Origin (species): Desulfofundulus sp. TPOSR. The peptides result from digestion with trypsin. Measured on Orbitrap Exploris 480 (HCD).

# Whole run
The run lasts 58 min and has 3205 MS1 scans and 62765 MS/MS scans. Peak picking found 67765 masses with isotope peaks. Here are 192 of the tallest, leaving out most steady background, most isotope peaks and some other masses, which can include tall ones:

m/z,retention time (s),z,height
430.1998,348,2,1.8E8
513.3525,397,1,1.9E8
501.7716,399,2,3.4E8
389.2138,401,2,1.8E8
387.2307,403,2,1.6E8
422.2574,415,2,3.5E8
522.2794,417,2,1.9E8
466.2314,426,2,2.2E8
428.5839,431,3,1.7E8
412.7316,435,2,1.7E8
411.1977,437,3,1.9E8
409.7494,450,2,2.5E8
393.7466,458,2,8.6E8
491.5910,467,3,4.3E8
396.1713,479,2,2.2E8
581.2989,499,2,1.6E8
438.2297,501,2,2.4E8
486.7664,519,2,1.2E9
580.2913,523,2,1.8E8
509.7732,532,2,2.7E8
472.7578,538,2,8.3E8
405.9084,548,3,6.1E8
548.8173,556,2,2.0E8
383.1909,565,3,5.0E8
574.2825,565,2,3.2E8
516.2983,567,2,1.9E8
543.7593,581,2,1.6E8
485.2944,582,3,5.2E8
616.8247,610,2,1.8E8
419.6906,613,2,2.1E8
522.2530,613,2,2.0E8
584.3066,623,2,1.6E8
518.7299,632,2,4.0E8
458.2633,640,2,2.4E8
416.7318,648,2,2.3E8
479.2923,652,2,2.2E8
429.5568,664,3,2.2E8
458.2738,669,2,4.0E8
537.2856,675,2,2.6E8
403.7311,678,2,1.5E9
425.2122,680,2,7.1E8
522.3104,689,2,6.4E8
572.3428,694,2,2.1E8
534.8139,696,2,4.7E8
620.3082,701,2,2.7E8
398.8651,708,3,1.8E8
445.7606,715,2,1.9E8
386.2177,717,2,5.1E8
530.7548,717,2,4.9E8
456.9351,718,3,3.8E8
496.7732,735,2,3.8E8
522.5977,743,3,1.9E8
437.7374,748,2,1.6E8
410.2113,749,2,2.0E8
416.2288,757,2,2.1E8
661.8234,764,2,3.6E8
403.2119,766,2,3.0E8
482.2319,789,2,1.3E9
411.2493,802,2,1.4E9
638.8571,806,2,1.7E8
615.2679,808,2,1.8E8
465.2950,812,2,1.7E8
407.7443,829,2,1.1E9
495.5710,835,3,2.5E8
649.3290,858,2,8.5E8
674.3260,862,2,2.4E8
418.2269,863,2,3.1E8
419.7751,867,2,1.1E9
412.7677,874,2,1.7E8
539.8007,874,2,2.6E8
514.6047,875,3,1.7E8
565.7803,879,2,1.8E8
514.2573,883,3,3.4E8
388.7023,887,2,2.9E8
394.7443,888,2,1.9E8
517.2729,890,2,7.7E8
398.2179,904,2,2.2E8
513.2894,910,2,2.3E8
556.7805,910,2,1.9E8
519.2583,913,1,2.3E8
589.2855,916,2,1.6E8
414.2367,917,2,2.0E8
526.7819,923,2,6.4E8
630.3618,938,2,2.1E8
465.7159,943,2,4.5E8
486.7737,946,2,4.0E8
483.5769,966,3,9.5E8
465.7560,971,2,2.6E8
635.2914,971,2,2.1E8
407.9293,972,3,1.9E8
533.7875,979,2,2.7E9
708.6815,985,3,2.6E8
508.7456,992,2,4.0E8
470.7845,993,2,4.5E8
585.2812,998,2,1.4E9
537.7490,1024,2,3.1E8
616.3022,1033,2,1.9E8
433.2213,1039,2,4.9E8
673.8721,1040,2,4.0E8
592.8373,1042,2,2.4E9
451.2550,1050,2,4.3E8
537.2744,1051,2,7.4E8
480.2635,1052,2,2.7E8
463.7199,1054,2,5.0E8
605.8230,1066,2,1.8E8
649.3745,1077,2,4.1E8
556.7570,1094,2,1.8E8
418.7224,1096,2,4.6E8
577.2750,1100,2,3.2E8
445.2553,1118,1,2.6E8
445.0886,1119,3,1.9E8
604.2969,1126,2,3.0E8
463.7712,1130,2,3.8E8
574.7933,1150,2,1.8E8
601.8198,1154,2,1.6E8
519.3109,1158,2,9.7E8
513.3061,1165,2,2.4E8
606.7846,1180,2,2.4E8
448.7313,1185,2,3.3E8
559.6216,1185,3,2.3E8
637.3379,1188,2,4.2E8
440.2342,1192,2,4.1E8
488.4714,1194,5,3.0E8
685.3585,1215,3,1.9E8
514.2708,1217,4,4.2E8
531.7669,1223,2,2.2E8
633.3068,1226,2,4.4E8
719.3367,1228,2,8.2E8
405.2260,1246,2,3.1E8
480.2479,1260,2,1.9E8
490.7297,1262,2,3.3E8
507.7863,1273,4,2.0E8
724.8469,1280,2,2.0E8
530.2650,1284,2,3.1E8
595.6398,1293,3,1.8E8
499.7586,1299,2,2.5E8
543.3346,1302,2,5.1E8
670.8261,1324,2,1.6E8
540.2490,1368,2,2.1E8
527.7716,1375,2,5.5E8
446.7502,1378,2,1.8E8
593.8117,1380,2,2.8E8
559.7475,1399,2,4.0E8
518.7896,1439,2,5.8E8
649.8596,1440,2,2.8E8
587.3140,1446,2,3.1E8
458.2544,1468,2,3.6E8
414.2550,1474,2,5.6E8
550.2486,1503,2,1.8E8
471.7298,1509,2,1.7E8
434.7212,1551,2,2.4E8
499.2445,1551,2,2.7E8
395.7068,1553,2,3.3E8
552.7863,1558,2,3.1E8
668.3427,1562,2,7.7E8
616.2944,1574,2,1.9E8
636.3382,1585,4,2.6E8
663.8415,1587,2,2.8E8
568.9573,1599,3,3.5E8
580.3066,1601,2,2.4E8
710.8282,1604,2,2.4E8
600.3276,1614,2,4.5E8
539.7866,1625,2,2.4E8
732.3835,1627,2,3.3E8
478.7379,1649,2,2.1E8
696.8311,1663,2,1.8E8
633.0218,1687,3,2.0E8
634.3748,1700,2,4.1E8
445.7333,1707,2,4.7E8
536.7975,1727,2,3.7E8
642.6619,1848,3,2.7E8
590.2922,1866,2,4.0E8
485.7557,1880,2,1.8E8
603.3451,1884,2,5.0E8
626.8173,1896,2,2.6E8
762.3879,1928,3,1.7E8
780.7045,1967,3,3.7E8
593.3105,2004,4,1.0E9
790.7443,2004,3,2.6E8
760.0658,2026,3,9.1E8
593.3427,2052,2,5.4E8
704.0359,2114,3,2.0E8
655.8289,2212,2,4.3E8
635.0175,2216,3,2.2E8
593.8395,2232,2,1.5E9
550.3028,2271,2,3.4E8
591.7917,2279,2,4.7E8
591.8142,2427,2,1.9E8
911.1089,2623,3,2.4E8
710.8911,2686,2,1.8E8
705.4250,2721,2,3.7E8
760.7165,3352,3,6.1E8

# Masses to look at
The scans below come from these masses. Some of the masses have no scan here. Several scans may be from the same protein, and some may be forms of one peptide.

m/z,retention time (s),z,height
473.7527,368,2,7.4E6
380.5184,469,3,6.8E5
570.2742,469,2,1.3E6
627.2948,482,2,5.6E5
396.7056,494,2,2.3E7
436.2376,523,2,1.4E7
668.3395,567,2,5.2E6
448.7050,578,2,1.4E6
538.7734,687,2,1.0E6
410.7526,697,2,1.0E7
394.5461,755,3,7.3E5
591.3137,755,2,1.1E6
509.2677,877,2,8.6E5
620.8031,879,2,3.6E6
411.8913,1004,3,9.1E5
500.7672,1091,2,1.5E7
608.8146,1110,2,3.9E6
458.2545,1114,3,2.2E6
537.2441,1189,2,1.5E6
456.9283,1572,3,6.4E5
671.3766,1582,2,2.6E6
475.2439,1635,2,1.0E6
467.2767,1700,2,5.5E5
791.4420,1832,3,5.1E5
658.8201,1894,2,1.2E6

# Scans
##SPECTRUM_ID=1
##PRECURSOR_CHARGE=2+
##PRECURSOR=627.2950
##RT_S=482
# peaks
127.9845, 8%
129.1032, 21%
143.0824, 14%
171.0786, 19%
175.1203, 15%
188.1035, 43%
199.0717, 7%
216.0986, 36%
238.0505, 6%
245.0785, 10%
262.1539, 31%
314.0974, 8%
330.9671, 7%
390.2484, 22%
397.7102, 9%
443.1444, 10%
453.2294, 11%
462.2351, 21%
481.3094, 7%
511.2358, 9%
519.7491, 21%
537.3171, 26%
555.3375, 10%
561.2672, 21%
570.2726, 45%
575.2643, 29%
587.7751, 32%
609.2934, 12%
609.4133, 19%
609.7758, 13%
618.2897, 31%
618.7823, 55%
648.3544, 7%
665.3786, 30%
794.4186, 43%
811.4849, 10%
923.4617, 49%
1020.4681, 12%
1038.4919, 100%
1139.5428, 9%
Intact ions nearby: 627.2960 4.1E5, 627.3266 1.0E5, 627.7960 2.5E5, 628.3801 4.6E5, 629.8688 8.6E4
Fragment ions:
175.1203  y1
188.1035  a2
199.0717  b2-NH3
216.0986  b2
245.0785  internal DE
262.1539  y2
314.0974  b3-NH3
390.2484  y3
397.7102  y6++
443.1444  b4-NH3
453.2294  y7-H2O++
462.2351  y7++
511.2358  y8-NH3++
519.7491  y8++
537.3171  y4
561.2672  y9-H2O++
570.2726  y9++
618.2897  precursor-H2O++
618.7823  precursor-NH3++
648.3544  y5-NH3
665.3786  y5
794.4186  y6
923.4617  y7
1038.4919  y8
1139.5428  y9
Possible sequences:
- NTDEEQFKSR (99%)
Protein: Ribosome-binding ATPase YchF (ychF, A0A1M6IJ80, Desulfofundulus thermosubterraneus)

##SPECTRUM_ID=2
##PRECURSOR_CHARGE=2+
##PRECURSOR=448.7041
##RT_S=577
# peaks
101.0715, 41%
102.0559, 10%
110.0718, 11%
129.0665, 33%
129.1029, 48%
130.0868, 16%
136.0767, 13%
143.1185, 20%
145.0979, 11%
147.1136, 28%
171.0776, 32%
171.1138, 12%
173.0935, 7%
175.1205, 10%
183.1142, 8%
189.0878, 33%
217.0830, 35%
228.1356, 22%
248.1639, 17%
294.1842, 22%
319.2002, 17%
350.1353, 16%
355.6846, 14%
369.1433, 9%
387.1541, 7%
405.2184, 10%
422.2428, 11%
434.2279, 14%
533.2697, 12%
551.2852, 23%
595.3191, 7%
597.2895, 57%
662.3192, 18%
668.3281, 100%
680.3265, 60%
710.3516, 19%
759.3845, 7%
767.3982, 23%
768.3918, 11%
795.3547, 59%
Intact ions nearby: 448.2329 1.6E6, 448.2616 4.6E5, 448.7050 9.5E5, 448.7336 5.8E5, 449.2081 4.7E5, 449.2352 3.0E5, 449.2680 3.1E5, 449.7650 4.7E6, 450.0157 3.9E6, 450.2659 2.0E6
Fragment ions:
101.0715  Q immonium
102.0559  E immonium
129.1029  y1-H2O
130.0868  y1-NH3
147.1136  y1
189.0878  a2
217.0830  b2
294.1842  y2
369.1433  internal EEQ-H2O
387.1541  internal EEQ
405.2184  y3-NH3
422.2428  y3
533.2697  y4-H2O
551.2852  y4
662.3192  y5-H2O
680.3265  y5
795.3547  y6
Possible sequences:
- TDEEQFK (99%)
Protein: Ribosome-binding ATPase YchF (ychF, A0A1M6IJ80, Desulfofundulus thermosubterraneus)

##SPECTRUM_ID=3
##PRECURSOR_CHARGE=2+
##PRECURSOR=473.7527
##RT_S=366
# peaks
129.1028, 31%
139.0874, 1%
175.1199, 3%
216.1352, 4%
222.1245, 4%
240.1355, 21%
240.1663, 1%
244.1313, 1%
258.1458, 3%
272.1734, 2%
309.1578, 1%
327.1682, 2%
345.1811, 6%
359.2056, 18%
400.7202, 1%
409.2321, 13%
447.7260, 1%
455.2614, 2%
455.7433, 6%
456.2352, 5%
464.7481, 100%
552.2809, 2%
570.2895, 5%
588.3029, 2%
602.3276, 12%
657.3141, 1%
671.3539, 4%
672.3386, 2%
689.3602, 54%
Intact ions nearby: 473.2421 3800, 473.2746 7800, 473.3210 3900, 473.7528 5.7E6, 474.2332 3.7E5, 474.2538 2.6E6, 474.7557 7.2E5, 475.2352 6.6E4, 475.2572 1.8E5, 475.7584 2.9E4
Fragment ions:
175.1199  y1
216.1352  internal KS
240.1355  b2-H2O
244.1313  internal KD
258.1458  b2
272.1734  y2
327.1682  b3-H2O
345.1811  b3
359.2056  y3
400.7202  y7-NH3++
409.2321  y7++
455.2614  b4-H2O
464.7481  precursor-H2O++
570.2895  b5-H2O
588.3029  b5
602.3276  y5
671.3539  y6-H2O
672.3386  y6-NH3
689.3602  y6
Possible sequences:
- EKSKDSPR (99%)
Protein: Small ribosomal subunit protein uS4 (rpsD, A0A1M6GAD1, Desulfofundulus thermosubterraneus)

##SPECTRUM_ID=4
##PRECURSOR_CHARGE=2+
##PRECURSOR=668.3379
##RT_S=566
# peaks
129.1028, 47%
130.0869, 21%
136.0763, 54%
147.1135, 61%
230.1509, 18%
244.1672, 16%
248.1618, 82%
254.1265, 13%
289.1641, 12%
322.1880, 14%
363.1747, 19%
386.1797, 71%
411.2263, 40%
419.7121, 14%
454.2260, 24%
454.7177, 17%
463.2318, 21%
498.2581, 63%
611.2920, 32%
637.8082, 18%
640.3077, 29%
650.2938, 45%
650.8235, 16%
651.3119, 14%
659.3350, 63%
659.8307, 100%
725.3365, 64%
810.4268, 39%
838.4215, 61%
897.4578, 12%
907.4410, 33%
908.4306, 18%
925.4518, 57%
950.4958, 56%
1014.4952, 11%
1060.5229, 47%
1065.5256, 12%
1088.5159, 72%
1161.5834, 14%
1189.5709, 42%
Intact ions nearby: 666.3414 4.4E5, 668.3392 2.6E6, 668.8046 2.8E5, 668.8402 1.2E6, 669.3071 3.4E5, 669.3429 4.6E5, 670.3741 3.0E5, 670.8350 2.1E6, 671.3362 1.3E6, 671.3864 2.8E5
Fragment ions:
129.1028  y1-H2O
130.0869  y1-NH3
136.0763  Y immonium
147.1135  y1
230.1509  y2-H2O
248.1618  y2
254.1265  b2-NH3
363.1747  b6++
386.1797  b3
411.2263  y3
419.7121  b7++
454.2260  b8-H2O++
454.7177  b8-NH3++
463.2318  b8++
498.2581  y4
611.2920  b5
659.3350  precursor-H2O++
659.8307  precursor-NH3++
725.3365  b6
810.4268  a7
838.4215  b7
897.4578  a8
907.4410  b8-H2O
908.4306  b8-NH3
925.4518  b8
950.4958  y8
1060.5229  a9
1065.5256  y9
1088.5159  b9
1189.5709  b10
Possible sequences:
- NRDPQNLSYTK (99%)
Protein: LarA-like N-terminal domain-containing protein (SAMN02745219_01411, A0A1M6F9H2, Desulfofundulus thermosubterraneus)

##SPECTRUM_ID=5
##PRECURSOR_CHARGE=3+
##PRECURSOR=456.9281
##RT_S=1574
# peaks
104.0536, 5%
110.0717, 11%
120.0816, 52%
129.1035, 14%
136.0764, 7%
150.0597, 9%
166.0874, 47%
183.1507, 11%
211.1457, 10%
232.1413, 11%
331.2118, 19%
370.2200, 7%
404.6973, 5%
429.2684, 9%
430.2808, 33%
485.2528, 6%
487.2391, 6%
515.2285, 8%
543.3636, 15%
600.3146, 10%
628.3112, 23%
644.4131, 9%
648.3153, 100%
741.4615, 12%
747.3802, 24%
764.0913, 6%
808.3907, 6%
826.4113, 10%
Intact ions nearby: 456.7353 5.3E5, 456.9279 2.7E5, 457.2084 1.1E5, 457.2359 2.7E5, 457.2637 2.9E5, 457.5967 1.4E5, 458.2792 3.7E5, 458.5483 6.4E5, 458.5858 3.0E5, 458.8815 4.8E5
Fragment ions:
110.0717  H immonium
120.0816  F immonium
183.1507  internal IP-CO
211.1457  internal IP
232.1413  y2
331.2118  y3
430.2808  y4
515.2285  b4
543.3636  y5
600.3146  a5
628.3112  b5
644.4131  y6
741.4615  y7
808.3907  b7-H2O
826.4113  b7
Possible sequences:
- FTEHIPTIVVGR (99%)
Protein: LarA-like N-terminal domain-containing protein (SAMN02745219_01411, A0A1M6F9H2, Desulfofundulus thermosubterraneus)

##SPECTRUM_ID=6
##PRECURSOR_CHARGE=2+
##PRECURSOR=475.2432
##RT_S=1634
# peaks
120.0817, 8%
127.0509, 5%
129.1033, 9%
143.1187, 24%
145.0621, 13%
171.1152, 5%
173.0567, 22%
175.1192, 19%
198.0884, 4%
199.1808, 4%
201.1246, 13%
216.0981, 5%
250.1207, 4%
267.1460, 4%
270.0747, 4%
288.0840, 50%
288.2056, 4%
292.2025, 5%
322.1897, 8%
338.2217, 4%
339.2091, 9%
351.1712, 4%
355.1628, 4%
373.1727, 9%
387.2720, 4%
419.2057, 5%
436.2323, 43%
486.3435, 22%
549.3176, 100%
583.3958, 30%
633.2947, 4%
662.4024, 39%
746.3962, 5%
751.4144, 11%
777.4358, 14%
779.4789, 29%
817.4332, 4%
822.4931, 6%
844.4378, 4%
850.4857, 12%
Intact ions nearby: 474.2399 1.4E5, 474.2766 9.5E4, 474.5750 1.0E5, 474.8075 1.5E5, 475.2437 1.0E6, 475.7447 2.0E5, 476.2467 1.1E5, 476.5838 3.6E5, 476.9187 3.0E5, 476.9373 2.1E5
Fragment ions:
120.0817  F immonium
145.0621  a2
173.0567  b2
175.1192  y1
270.0747  b3-H2O
288.0840  b3
322.1897  y2
419.2057  y3-NH3
436.2323  y3
549.3176  y4
662.4024  y5
777.4358  y6
Possible sequences:
- DGDIINFR (99%)
Protein: Ribosome-binding ATPase YchF (ychF, A0A1M6IJ80, Desulfofundulus thermosubterraneus)

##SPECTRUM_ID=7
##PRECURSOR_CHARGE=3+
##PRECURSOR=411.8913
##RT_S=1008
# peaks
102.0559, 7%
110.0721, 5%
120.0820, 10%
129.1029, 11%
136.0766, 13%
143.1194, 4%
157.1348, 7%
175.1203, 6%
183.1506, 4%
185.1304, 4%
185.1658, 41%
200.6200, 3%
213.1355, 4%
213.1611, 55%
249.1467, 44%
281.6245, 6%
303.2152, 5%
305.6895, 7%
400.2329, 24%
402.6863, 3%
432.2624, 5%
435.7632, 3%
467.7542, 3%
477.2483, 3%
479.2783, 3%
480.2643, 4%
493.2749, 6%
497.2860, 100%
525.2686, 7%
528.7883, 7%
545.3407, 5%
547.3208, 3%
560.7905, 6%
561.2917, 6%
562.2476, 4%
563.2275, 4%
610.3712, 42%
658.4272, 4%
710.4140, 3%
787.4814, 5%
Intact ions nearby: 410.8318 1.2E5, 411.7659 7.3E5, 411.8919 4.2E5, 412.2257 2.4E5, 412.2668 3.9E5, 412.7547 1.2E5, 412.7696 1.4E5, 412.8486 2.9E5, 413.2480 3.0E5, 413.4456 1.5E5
Fragment ions:
102.0559  E immonium
157.1348  a2
175.1203  y1
185.1304  b2
303.2152  y2
432.2624  y3
467.7542  y7++
493.2749  y8-CH4SO++
525.2686  y8++
528.7883  y9-CH4SO++
545.3407  y4
560.7905  y9++
561.2917  y9++ isotope
658.4272  y5
787.4814  y6
Possible sequences:
- LADM(ox)ELLEKR (90%)
Protein: Ribosome-binding ATPase YchF (ychF, A0A1M6IJ80, Desulfofundulus thermosubterraneus)

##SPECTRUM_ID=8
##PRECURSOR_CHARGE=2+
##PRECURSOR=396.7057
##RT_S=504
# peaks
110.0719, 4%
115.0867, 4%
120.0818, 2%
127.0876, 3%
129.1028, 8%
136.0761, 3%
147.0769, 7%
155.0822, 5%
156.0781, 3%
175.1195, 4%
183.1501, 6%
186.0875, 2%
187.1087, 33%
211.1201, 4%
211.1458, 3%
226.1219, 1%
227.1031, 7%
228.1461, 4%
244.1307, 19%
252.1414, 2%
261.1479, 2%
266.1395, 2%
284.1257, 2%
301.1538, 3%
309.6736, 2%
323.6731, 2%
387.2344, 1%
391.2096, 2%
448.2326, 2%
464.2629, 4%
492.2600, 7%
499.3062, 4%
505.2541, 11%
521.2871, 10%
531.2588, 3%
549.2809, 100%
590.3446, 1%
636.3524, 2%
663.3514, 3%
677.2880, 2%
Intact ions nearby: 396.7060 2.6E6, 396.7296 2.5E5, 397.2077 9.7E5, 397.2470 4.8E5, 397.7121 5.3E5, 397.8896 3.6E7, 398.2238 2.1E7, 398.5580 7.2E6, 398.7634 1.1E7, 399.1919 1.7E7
Fragment ions:
127.0876  internal GP-CO
136.0761  Y immonium
147.0769  y1
155.0822  internal GP
211.1201  b2-NH3
226.1219  y2-H2O
227.1031  y2-NH3
228.1461  b2
244.1307  y2
266.1395  b5-H2O++
284.1257  y3-NH3
301.1538  y3
323.6731  b6++
391.2096  b3
464.2629  a4
492.2600  b4
521.2871  a5
549.2809  b5
Possible sequences:
- ARYTGPQ (98%)
Protein: Small ribosomal subunit protein uS4 (rpsD, A0A1M6GAD1, Desulfofundulus thermosubterraneus)

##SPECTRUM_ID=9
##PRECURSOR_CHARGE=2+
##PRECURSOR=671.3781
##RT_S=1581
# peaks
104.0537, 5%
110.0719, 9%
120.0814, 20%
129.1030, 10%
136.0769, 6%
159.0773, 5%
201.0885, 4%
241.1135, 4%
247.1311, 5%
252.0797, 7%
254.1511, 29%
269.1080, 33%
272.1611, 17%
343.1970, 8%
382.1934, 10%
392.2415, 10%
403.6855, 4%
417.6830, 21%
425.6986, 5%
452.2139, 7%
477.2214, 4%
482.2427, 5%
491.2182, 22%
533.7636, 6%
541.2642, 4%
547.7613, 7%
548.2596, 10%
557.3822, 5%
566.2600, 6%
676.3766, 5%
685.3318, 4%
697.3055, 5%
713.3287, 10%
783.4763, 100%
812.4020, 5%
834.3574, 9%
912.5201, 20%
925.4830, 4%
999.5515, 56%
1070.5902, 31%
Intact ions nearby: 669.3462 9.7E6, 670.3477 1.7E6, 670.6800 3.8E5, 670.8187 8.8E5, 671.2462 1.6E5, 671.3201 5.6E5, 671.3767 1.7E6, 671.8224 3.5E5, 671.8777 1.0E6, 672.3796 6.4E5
Fragment ions:
159.0773  b2
201.0885  internal EA
254.1511  b3-H2O
272.1611  b3
343.1970  b4
392.2415  y7++
541.2642  b6-H2O
557.3822  y5
783.4763  y7
912.5201  y8
999.5515  y9
1070.5902  y10
Possible sequences:
- ASLASEPEAVVLR (99%)
Protein: DUF3786 domain-containing protein (SAMN02745219_00942, A0A1M6DKE7, Desulfofundulus thermosubterraneus)

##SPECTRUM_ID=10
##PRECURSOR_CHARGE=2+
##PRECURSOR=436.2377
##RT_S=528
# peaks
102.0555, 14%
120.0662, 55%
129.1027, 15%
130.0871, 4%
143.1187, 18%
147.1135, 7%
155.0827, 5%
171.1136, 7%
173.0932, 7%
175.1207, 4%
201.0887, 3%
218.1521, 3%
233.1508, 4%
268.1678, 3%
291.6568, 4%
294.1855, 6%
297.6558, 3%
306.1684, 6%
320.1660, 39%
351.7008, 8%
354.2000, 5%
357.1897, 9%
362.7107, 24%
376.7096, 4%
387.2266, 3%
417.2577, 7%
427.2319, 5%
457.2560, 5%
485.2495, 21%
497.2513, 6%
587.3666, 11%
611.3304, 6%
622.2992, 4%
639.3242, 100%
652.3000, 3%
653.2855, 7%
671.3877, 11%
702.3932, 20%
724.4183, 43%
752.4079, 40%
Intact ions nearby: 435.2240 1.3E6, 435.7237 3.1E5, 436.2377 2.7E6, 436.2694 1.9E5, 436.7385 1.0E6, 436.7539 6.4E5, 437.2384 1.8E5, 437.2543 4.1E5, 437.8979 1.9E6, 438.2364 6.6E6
Fragment ions:
102.0555  y1-H2O
120.0662  y1
143.1187  internal GI-CO
155.0827  internal PG
171.1136  internal GI
173.0932  a2
201.0887  b2
233.1508  y2
268.1678  internal PGI
291.6568  b5++
320.1660  b6++
357.1897  b3
376.7096  b7++
387.2266  y4
427.2319  precursor-H2O++
457.2560  a4
485.2495  b4
611.3304  a6
622.2992  b6-NH3
639.3242  b6
671.3877  y6
724.4183  a7
752.4079  b7
Possible sequences:
- AERQPGIT (99%)
Protein: Small ribosomal subunit protein uS4 (rpsD, A0A1M6GAD1, Desulfofundulus thermosubterraneus)

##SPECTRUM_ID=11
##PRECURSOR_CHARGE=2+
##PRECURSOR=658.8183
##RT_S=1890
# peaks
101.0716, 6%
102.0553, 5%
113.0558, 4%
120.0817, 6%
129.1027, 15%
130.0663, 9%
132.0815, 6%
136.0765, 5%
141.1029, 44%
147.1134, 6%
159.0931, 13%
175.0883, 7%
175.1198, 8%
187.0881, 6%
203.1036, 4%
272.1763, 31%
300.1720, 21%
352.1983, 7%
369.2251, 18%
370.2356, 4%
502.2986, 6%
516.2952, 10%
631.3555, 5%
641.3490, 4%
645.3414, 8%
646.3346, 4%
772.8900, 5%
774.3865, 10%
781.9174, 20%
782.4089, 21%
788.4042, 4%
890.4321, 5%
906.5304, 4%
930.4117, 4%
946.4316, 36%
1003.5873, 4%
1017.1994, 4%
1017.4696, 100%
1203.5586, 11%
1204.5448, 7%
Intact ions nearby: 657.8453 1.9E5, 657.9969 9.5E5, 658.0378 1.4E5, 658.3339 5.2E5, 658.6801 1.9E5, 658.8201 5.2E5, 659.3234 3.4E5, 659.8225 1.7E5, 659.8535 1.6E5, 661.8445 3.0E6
Fragment ions:
102.0553  E immonium
120.0817  F immonium
159.0931  W immonium
175.1198  y1
272.1763  y2
300.1720  b2
352.1983  y3-NH3
369.2251  y3
516.2952  y4
645.3414  y5
774.3865  y6
930.4117  b8-H2O
946.4316  y8
1017.4696  y9
1203.5586  y10
Possible sequences:
- IWAGDEEFPPR (99%)
Protein: DUF3786 domain-containing protein (SAMN02745219_00942, A0A1M6DKE7, Desulfofundulus thermosubterraneus)

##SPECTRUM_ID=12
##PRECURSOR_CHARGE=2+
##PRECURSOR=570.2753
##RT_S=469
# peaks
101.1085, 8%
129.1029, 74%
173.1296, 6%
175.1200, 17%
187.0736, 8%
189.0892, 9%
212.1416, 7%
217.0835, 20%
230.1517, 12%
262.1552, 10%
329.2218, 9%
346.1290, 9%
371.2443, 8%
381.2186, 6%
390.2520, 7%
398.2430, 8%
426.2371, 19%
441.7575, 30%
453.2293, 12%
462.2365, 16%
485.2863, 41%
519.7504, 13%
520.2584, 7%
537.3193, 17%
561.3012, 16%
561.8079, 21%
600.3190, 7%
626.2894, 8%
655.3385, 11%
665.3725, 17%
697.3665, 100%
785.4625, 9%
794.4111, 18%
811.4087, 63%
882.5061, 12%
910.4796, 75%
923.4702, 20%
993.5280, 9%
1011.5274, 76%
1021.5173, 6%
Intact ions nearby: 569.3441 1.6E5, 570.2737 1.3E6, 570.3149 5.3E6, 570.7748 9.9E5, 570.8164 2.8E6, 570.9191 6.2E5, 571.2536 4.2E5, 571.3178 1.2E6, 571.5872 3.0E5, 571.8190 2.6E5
Against scan 1, the neutral mass is about 114.04 Da lighter. Shared peaks include that scan's y2, y3, y4, y5, y6, y7, y7++ and y8++.
Fragment ions:
101.1085  K immonium
175.1200  y1
189.0892  a2
217.0835  b2
262.1552  y2
346.1290  b3
390.2520  y3
453.2293  y7-H2O++
462.2365  y7++
519.7504  y8++
537.3193  y4
665.3725  y5
794.4111  y6
923.4702  y7
Possible sequences:
- TDEEQFKSR (99%)
Protein: Ribosome-binding ATPase YchF (ychF, A0A1M6IJ80, Desulfofundulus thermosubterraneus)

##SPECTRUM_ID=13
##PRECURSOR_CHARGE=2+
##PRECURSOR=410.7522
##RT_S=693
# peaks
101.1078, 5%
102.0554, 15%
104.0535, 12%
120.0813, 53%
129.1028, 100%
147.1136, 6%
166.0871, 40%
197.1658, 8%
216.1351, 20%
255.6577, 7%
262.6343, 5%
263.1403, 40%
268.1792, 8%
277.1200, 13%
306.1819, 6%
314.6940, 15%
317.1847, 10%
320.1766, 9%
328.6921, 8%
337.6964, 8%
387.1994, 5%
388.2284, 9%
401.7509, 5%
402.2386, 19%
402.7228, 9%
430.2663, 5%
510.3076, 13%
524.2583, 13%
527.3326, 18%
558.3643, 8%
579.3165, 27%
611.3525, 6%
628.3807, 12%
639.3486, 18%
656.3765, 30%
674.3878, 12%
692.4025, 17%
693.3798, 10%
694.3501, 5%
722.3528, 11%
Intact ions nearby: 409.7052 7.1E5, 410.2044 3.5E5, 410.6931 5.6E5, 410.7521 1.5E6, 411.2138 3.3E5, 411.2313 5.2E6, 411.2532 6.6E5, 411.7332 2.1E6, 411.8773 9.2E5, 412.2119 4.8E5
Fragment ions:
101.1078  a1
120.0813  F immonium
166.0871  y1
263.1403  y2
317.1847  internal TSK
337.6964  y6-H2O++
401.7509  precursor-H2O++
402.2386  precursor-NH3++
430.2663  b4
558.3643  b5
579.3165  y5
674.3878  y6-H2O
692.4025  y6
Possible sequences:
- KLTSKPF (98%)
Protein: Probable nitronate monooxygenase (SAMN02745219_01236, A0A1M6EL38, Desulfofundulus thermosubterraneus)

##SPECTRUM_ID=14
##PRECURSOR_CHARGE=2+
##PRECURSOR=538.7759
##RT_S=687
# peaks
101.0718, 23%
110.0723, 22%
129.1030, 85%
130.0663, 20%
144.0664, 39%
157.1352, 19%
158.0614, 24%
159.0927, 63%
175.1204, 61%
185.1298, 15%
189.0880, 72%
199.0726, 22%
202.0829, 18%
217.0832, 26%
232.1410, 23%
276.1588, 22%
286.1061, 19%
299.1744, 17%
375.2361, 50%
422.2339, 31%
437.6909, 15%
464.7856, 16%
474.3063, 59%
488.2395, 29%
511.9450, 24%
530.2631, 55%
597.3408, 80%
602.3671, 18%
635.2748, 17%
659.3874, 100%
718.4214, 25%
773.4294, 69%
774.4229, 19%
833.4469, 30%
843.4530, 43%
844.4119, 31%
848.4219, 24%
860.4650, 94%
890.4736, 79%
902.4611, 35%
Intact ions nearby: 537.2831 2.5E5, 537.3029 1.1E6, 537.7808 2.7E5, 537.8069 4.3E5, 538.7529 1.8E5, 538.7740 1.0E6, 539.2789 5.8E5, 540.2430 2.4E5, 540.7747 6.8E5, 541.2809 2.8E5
Fragment ions:
101.0718  Q immonium
175.1204  y1
189.0880  a2
199.0726  b2-H2O
202.0829  internal SN
217.0832  b2
286.1061  b3-H2O
375.2361  y3
474.3063  y4
530.2631  precursor-NH3++
602.3671  y5
659.3874  y6
773.4294  y7
860.4650  y8
Possible sequences:
- DTSNGQVSIR (99%)
Protein: Probable chemoreceptor glutamine deamidase CheD (cheD, A0A1M6FV54, Desulfofundulus thermosubterraneus)

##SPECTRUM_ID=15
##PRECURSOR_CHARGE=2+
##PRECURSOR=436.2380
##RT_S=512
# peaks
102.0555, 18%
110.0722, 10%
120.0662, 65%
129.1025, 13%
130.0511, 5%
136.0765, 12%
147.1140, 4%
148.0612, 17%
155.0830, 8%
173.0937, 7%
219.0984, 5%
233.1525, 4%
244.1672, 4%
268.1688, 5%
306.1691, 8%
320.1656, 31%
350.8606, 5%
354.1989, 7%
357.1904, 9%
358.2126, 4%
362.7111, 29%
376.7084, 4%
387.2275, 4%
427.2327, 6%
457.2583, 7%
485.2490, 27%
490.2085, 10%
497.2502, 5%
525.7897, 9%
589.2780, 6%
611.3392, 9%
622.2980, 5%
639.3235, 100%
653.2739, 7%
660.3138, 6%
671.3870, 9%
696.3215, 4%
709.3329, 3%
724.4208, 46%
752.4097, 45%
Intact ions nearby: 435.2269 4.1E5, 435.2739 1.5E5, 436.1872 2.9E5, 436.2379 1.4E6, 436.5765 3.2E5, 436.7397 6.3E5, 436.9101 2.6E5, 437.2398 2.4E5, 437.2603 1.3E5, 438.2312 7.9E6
Same precursor as scan 10 and at about the same time. Shared peaks include that scan's b6, b6++, b7, b7++, y1, y2, y4 and y6.
Fragment ions:
102.0555  y1-H2O
120.0662  y1
155.0830  internal PG
173.0937  a2
233.1525  y2
268.1688  internal PGI
320.1656  b6++
357.1904  b3
376.7084  b7++
387.2275  y4
427.2327  precursor-H2O++
485.2490  b4
622.2980  b6-NH3
639.3235  b6
671.3870  y6
752.4097  b7
Possible sequences:
- AERQPGIT (98%)
Protein: Small ribosomal subunit protein uS4 (rpsD, A0A1M6GAD1, Desulfofundulus thermosubterraneus)

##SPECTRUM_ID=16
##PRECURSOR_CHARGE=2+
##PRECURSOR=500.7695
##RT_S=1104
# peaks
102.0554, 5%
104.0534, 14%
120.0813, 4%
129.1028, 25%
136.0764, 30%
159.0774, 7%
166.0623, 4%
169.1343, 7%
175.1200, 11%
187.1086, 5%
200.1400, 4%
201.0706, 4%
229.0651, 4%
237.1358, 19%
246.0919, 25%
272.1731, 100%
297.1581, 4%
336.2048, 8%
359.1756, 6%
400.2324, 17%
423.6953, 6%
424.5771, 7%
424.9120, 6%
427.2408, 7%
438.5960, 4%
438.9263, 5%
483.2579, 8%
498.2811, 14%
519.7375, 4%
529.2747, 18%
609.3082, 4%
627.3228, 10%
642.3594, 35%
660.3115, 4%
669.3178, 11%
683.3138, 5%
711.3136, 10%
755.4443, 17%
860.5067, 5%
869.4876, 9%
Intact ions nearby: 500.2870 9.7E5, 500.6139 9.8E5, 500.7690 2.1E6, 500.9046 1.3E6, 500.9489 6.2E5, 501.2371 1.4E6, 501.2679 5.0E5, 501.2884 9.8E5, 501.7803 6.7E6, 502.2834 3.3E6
Fragment ions:
102.0554  E immonium
104.0534  M immonium
175.1200  y1
229.0651  b2-NH3
246.0919  b2
359.1756  b3
400.2324  y3
529.2747  y4
642.3594  y5
755.4443  y6
869.4876  y7
Possible sequences:
- MNIIEPQR (99%)
Protein: Endonuclease, Uma2 family (Restriction endonuclease fold) (SAMN02745219_01528, A0A1M6FRU1, Desulfofundulus thermosubterraneus)

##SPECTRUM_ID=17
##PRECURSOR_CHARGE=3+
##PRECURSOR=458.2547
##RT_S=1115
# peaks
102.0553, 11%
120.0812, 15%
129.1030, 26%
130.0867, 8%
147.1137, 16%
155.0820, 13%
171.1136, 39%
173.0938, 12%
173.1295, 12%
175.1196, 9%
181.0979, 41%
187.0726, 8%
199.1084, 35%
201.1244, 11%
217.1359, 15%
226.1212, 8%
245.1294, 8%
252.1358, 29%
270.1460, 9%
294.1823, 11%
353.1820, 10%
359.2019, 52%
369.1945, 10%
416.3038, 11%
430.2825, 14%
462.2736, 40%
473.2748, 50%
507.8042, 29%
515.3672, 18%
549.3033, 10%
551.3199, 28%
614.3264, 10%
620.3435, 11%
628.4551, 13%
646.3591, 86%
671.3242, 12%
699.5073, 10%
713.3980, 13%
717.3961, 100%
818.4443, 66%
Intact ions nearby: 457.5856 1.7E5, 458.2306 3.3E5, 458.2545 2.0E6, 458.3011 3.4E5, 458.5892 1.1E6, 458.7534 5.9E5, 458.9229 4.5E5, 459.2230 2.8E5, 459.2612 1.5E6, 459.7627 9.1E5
Fragment ions:
102.0553  a1
173.0938  a2
175.1196  y1
416.3038  y3
507.8042  y9++
515.3672  y4
551.3199  y10++
628.4551  y5
Possible sequences:
- EAASGEEALVKIR (90%)
Protein: Stage 0 sporulation protein A homolog (SAMN02745219_01426, A0A1M6FB06, Desulfofundulus thermosubterraneus)

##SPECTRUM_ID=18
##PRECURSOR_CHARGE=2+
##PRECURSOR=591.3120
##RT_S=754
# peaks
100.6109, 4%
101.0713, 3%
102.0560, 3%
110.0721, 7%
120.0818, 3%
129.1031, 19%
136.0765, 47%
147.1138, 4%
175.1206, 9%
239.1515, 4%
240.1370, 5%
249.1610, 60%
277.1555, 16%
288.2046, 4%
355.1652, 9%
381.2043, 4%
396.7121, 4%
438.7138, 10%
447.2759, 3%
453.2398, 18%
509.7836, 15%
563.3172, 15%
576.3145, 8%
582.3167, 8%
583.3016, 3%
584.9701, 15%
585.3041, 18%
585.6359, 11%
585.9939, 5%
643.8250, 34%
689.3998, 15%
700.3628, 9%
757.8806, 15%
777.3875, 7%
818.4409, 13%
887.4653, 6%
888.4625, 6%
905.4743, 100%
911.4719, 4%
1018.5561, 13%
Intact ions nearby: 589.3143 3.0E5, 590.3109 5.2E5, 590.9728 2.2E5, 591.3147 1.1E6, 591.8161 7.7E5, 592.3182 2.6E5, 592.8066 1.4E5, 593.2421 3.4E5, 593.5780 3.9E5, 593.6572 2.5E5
Fragment ions:
102.0560  E immonium
129.1031  y1-H2O
136.0765  Y immonium
147.1138  y1
249.1610  a2
277.1555  b2
447.2759  y4
453.2398  y8++
509.7836  y9++
576.3145  y5
582.3167  precursor-H2O++
689.3998  y6
818.4409  y7
887.4653  y8-H2O
888.4625  y8-H2O isotope
905.4743  y8
1018.5561  y9
Possible sequences:
- YLSEIERGSK (90%)
Protein: Predicted transcriptional regulator with C-terminal CBS domains (SAMN02745219_02273, A0A1M6ICU8, Desulfofundulus thermosubterraneus)

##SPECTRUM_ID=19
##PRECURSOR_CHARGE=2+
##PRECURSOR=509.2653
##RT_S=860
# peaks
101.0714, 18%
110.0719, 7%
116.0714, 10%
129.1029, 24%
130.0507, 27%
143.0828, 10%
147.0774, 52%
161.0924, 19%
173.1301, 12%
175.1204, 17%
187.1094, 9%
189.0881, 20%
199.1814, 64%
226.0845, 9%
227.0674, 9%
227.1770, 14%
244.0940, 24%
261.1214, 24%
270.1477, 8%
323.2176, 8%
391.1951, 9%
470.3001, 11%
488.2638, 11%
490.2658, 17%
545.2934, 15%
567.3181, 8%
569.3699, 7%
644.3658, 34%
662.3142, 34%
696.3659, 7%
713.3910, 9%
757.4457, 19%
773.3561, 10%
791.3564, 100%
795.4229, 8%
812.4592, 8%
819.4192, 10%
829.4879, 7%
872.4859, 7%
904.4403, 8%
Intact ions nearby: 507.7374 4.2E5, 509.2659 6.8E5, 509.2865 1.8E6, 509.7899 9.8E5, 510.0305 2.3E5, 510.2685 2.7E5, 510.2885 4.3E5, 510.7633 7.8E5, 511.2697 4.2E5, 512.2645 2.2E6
Fragment ions:
175.1204  y1
199.1814  a2
227.1770  b2
391.1951  y3
490.2658  y4
662.3142  y6
773.3561  y7-H2O
791.3564  y7
904.4403  y8
Possible sequences:
- LIEGDVTDR (99%)
Protein: Predicted transcriptional regulator with C-terminal CBS domains (SAMN02745219_02273, A0A1M6ICU8, Desulfofundulus thermosubterraneus)

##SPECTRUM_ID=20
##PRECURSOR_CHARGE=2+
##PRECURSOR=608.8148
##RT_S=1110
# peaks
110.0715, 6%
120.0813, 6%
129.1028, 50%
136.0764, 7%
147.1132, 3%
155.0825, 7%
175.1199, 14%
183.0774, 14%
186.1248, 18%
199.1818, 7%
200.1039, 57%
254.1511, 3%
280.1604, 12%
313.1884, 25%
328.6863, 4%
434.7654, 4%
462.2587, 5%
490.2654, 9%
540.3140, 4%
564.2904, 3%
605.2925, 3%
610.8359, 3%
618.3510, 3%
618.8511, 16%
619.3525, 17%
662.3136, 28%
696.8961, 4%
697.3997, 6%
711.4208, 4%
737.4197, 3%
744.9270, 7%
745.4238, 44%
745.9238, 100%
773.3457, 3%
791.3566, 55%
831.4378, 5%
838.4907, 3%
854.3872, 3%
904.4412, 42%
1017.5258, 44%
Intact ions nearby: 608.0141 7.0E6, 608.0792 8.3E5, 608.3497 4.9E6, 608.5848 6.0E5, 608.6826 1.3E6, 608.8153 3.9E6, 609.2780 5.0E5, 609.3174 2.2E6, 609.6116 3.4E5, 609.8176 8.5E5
Compared with scan 19, this peptide measures about 199.10 Da heavier. The peaks in common include scan 19's y1, y4, y6, y7 and y8.
Fragment ions:
175.1199  y1
183.0774  b2-NH3
200.1039  b2
313.1884  b3
490.2654  y4
564.2904  y10-H2O++
605.2925  y5
662.3136  y6
773.3457  y7-H2O
791.3566  y7
904.4412  y8
1017.5258  y9
Possible sequences:
- AQLIEGDVTDR (99%)
Protein: Predicted transcriptional regulator with C-terminal CBS domains (SAMN02745219_02273, A0A1M6ICU8, Desulfofundulus thermosubterraneus)

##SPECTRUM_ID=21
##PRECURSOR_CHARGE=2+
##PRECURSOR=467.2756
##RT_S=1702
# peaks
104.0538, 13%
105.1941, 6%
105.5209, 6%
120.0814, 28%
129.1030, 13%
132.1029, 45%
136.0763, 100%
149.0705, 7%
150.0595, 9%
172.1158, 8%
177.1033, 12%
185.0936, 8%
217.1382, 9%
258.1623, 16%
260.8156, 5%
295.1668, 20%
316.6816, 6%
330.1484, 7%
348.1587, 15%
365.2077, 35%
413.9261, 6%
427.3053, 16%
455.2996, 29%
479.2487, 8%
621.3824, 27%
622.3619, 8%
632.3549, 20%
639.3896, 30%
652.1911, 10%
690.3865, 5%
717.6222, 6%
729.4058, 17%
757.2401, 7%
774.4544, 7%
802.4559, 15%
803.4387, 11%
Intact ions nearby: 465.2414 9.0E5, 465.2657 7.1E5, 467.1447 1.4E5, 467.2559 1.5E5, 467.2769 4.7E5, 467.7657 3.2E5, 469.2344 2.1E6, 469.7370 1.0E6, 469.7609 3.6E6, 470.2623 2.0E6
Fragment ions:
132.1029  y1
136.0763  Y immonium
185.0936  internal PS
295.1668  y2
330.1484  internal PSY-H2O
348.1587  internal PSY
427.3053  a4
455.2996  b4
479.2487  y4
621.3824  b6-H2O
622.3619  b6-NH3
639.3896  b6
774.4544  a7
802.4559  b7
Possible sequences:
- KVNIPSYL (45%)
Protein: Small ribosomal subunit protein uS4 (rpsD, A0A1M6GAD1, Desulfofundulus thermosubterraneus), if the peptide is right

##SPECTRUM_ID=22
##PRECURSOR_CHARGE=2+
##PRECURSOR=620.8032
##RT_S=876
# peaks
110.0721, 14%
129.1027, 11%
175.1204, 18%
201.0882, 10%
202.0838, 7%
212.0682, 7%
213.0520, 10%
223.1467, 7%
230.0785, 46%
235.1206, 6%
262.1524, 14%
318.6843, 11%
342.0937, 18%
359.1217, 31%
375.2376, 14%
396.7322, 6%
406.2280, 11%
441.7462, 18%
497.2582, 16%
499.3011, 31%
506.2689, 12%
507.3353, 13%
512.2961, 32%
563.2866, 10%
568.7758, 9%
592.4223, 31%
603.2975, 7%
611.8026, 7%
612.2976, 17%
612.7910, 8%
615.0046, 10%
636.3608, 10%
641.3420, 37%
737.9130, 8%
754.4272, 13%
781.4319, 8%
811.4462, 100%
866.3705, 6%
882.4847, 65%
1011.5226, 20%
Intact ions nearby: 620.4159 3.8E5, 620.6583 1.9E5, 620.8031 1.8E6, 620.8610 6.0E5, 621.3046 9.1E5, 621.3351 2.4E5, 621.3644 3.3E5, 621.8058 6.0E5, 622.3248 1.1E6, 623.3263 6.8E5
Fragment ions:
110.0721  H immonium
175.1204  y1
201.0882  internal EA
202.0838  a2
212.0682  b2-H2O
213.0520  b2-NH3
230.0785  b2
262.1524  y2
342.0937  b3-NH3
359.1217  b3
375.2376  y3
406.2280  y7++
441.7462  y8++
497.2582  y9-H2O++
506.2689  y9++
512.2961  y4
563.2866  y10++
611.8026  precursor-H2O++
641.3420  y5
754.4272  y6
811.4462  y7
866.3705  b8
882.4847  y8
1011.5226  y9
Possible sequences:
- DNEAGLEHLSR (99%)
Protein: CO dehydrogenase maturation factor (SAMN02745219_00978, A0A1M6DN92, Desulfofundulus thermosubterraneus)

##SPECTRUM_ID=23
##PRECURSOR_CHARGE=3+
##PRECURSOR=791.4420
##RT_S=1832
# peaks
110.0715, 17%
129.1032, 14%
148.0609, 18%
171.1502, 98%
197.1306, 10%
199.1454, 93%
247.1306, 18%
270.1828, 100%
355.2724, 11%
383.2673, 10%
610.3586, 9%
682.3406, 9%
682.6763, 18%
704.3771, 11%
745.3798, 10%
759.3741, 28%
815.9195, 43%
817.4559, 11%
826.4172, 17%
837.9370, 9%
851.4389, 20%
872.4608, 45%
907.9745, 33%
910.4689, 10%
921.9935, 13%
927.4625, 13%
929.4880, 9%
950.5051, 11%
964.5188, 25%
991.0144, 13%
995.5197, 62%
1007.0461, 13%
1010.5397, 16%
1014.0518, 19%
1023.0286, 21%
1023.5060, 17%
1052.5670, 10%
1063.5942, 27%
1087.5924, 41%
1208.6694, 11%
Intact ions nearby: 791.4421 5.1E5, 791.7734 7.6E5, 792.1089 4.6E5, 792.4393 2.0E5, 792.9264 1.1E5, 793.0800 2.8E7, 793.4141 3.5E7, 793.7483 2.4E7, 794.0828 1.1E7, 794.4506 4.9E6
Fragment ions:
110.0715  H immonium
148.0609  y1
171.1502  a2
197.1306  internal PV
199.1454  b2
247.1306  y2
270.1828  b3
355.2724  a4
383.2673  b4
610.3586  y5
704.3771  internal PVQEHL
817.4559  b15++
950.5051  b17++
995.5197  y17++
1007.0461  b18++
1087.5924  y19++
1208.6694  b11
Possible sequences:
- VVALPTRDQIDTPVQEHLIVE (90%)
Protein: Small ribosomal subunit protein uS4 (rpsD, A0A1M6GAD1, Desulfofundulus thermosubterraneus)

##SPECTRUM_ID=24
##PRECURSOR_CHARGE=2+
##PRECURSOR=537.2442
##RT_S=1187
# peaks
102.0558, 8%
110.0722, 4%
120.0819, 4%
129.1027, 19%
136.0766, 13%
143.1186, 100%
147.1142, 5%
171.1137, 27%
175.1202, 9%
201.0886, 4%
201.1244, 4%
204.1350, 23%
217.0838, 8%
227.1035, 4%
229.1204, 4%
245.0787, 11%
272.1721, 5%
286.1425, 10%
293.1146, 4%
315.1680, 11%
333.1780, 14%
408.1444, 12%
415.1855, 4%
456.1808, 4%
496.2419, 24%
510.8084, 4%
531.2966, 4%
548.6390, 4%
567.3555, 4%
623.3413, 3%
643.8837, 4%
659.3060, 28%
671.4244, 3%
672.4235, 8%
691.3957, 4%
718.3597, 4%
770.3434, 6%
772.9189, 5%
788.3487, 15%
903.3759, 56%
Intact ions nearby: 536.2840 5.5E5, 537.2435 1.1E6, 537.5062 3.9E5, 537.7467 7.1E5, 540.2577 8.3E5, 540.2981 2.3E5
Fragment ions:
102.0558  E immonium
129.1027  y1-H2O
136.0766  Y immonium
143.1186  a2
147.1142  y1
171.1137  b2
201.1244  internal LD-CO
204.1350  y2
217.0838  internal DE-CO
229.1204  internal LD
245.0787  internal DE
286.1425  b3
293.1146  internal EY
315.1680  y3-H2O
333.1780  y3
408.1444  internal DEY
415.1855  b4
456.1808  internal EYY
496.2419  y4
659.3060  y5
770.3434  y6-H2O
788.3487  y6
903.3759  y7
Possible sequences:
- GLDEYYEGK (99%)
Protein: LarA-like N-terminal domain-containing protein (SAMN02745219_01411, A0A1M6F9H2, Desulfofundulus thermosubterraneus)

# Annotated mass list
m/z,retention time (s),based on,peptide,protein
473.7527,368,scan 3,EKSKDSPR,rpsD
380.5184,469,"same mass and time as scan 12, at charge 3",TDEEQFKSR,ychF
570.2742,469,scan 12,TDEEQFKSR,ychF
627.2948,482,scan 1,NTDEEQFKSR,ychF
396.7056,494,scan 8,ARYTGPQ,rpsD
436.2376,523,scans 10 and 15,AERQPGIT,rpsD
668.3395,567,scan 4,NRDPQNLSYTK,LarA-like N-terminal domain-containing protein (A0A1M6F9H2)
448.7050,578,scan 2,TDEEQFK,ychF
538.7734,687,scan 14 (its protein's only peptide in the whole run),DTSNGQVSIR,cheD (rests on one peptide)
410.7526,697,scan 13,KLTSKPF,Probable nitronate monooxygenase (A0A1M6EL38)
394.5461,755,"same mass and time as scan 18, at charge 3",YLSEIERGSK,Predicted transcriptional regulator with C-terminal CBS domains (A0A1M6ICU8)
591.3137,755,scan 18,YLSEIERGSK,Predicted transcriptional regulator with C-terminal CBS domains (A0A1M6ICU8)
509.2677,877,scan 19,LIEGDVTDR,Predicted transcriptional regulator with C-terminal CBS domains (A0A1M6ICU8)
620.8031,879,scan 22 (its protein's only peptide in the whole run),DNEAGLEHLSR,CO dehydrogenase maturation factor (A0A1M6DN92) (rests on one peptide)
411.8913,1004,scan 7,LADM(ox)ELLEKR,ychF
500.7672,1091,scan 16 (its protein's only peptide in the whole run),MNIIEPQR,"Endonuclease, Uma2 family (Restriction endonuclease fold) (A0A1M6FRU1) (rests on one peptide)"
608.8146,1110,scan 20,AQLIEGDVTDR,Predicted transcriptional regulator with C-terminal CBS domains (A0A1M6ICU8)
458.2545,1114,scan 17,EAASGEEALVKIR,Stage 0 sporulation protein A homolog (A0A1M6FB06)
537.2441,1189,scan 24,GLDEYYEGK,LarA-like N-terminal domain-containing protein (A0A1M6F9H2)
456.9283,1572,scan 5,FTEHIPTIVVGR,LarA-like N-terminal domain-containing protein (A0A1M6F9H2)
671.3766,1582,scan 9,ASLASEPEAVVLR,DUF3786 domain-containing protein (A0A1M6DKE7)
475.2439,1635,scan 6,DGDIINFR,ychF
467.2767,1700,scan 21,KVNIPSYL (only a guess),"rpsD, if the peptide is right"
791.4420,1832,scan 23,VVALPTRDQIDTPVQEHLIVE,rpsD
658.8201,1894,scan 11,IWAGDEEFPPR,DUF3786 domain-containing protein (A0A1M6DKE7)

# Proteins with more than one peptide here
- Scans 1, 2, 6, 7 and 12: 5 peptides of Ribosome-binding ATPase YchF (ychF, A0A1M6IJ80, Desulfofundulus thermosubterraneus). These scans cover residues 133-142, 205-214 and 353-360 of its 363 residues.
- Scans 3, 8, 10, 15 and 23: 4 peptides of Small ribosomal subunit protein uS4 (rpsD, A0A1M6GAD1, Desulfofundulus thermosubterraneus). These scans cover residues 2-8, 81-88, 149-156 and 184-204 of its 208 residues. Scan 21 may belong here too.
- Scans 4, 5 and 24: 3 peptides of LarA-like N-terminal domain-containing protein (SAMN02745219_01411, A0A1M6F9H2, Desulfofundulus thermosubterraneus). These scans cover residues 139-147, 375-386 and 393-403 of its 480 residues.
- Scans 9 and 11: 2 peptides of DUF3786 domain-containing protein (SAMN02745219_00942, A0A1M6DKE7, Desulfofundulus thermosubterraneus). These scans cover residues 16-28 and 158-168 of its 215 residues.
- Scans 18, 19 and 20: 3 peptides of Predicted transcriptional regulator with C-terminal CBS domains (SAMN02745219_02273, A0A1M6ICU8, Desulfofundulus thermosubterraneus). These scans cover residues 32-41 and 60-70 of its 255 residues.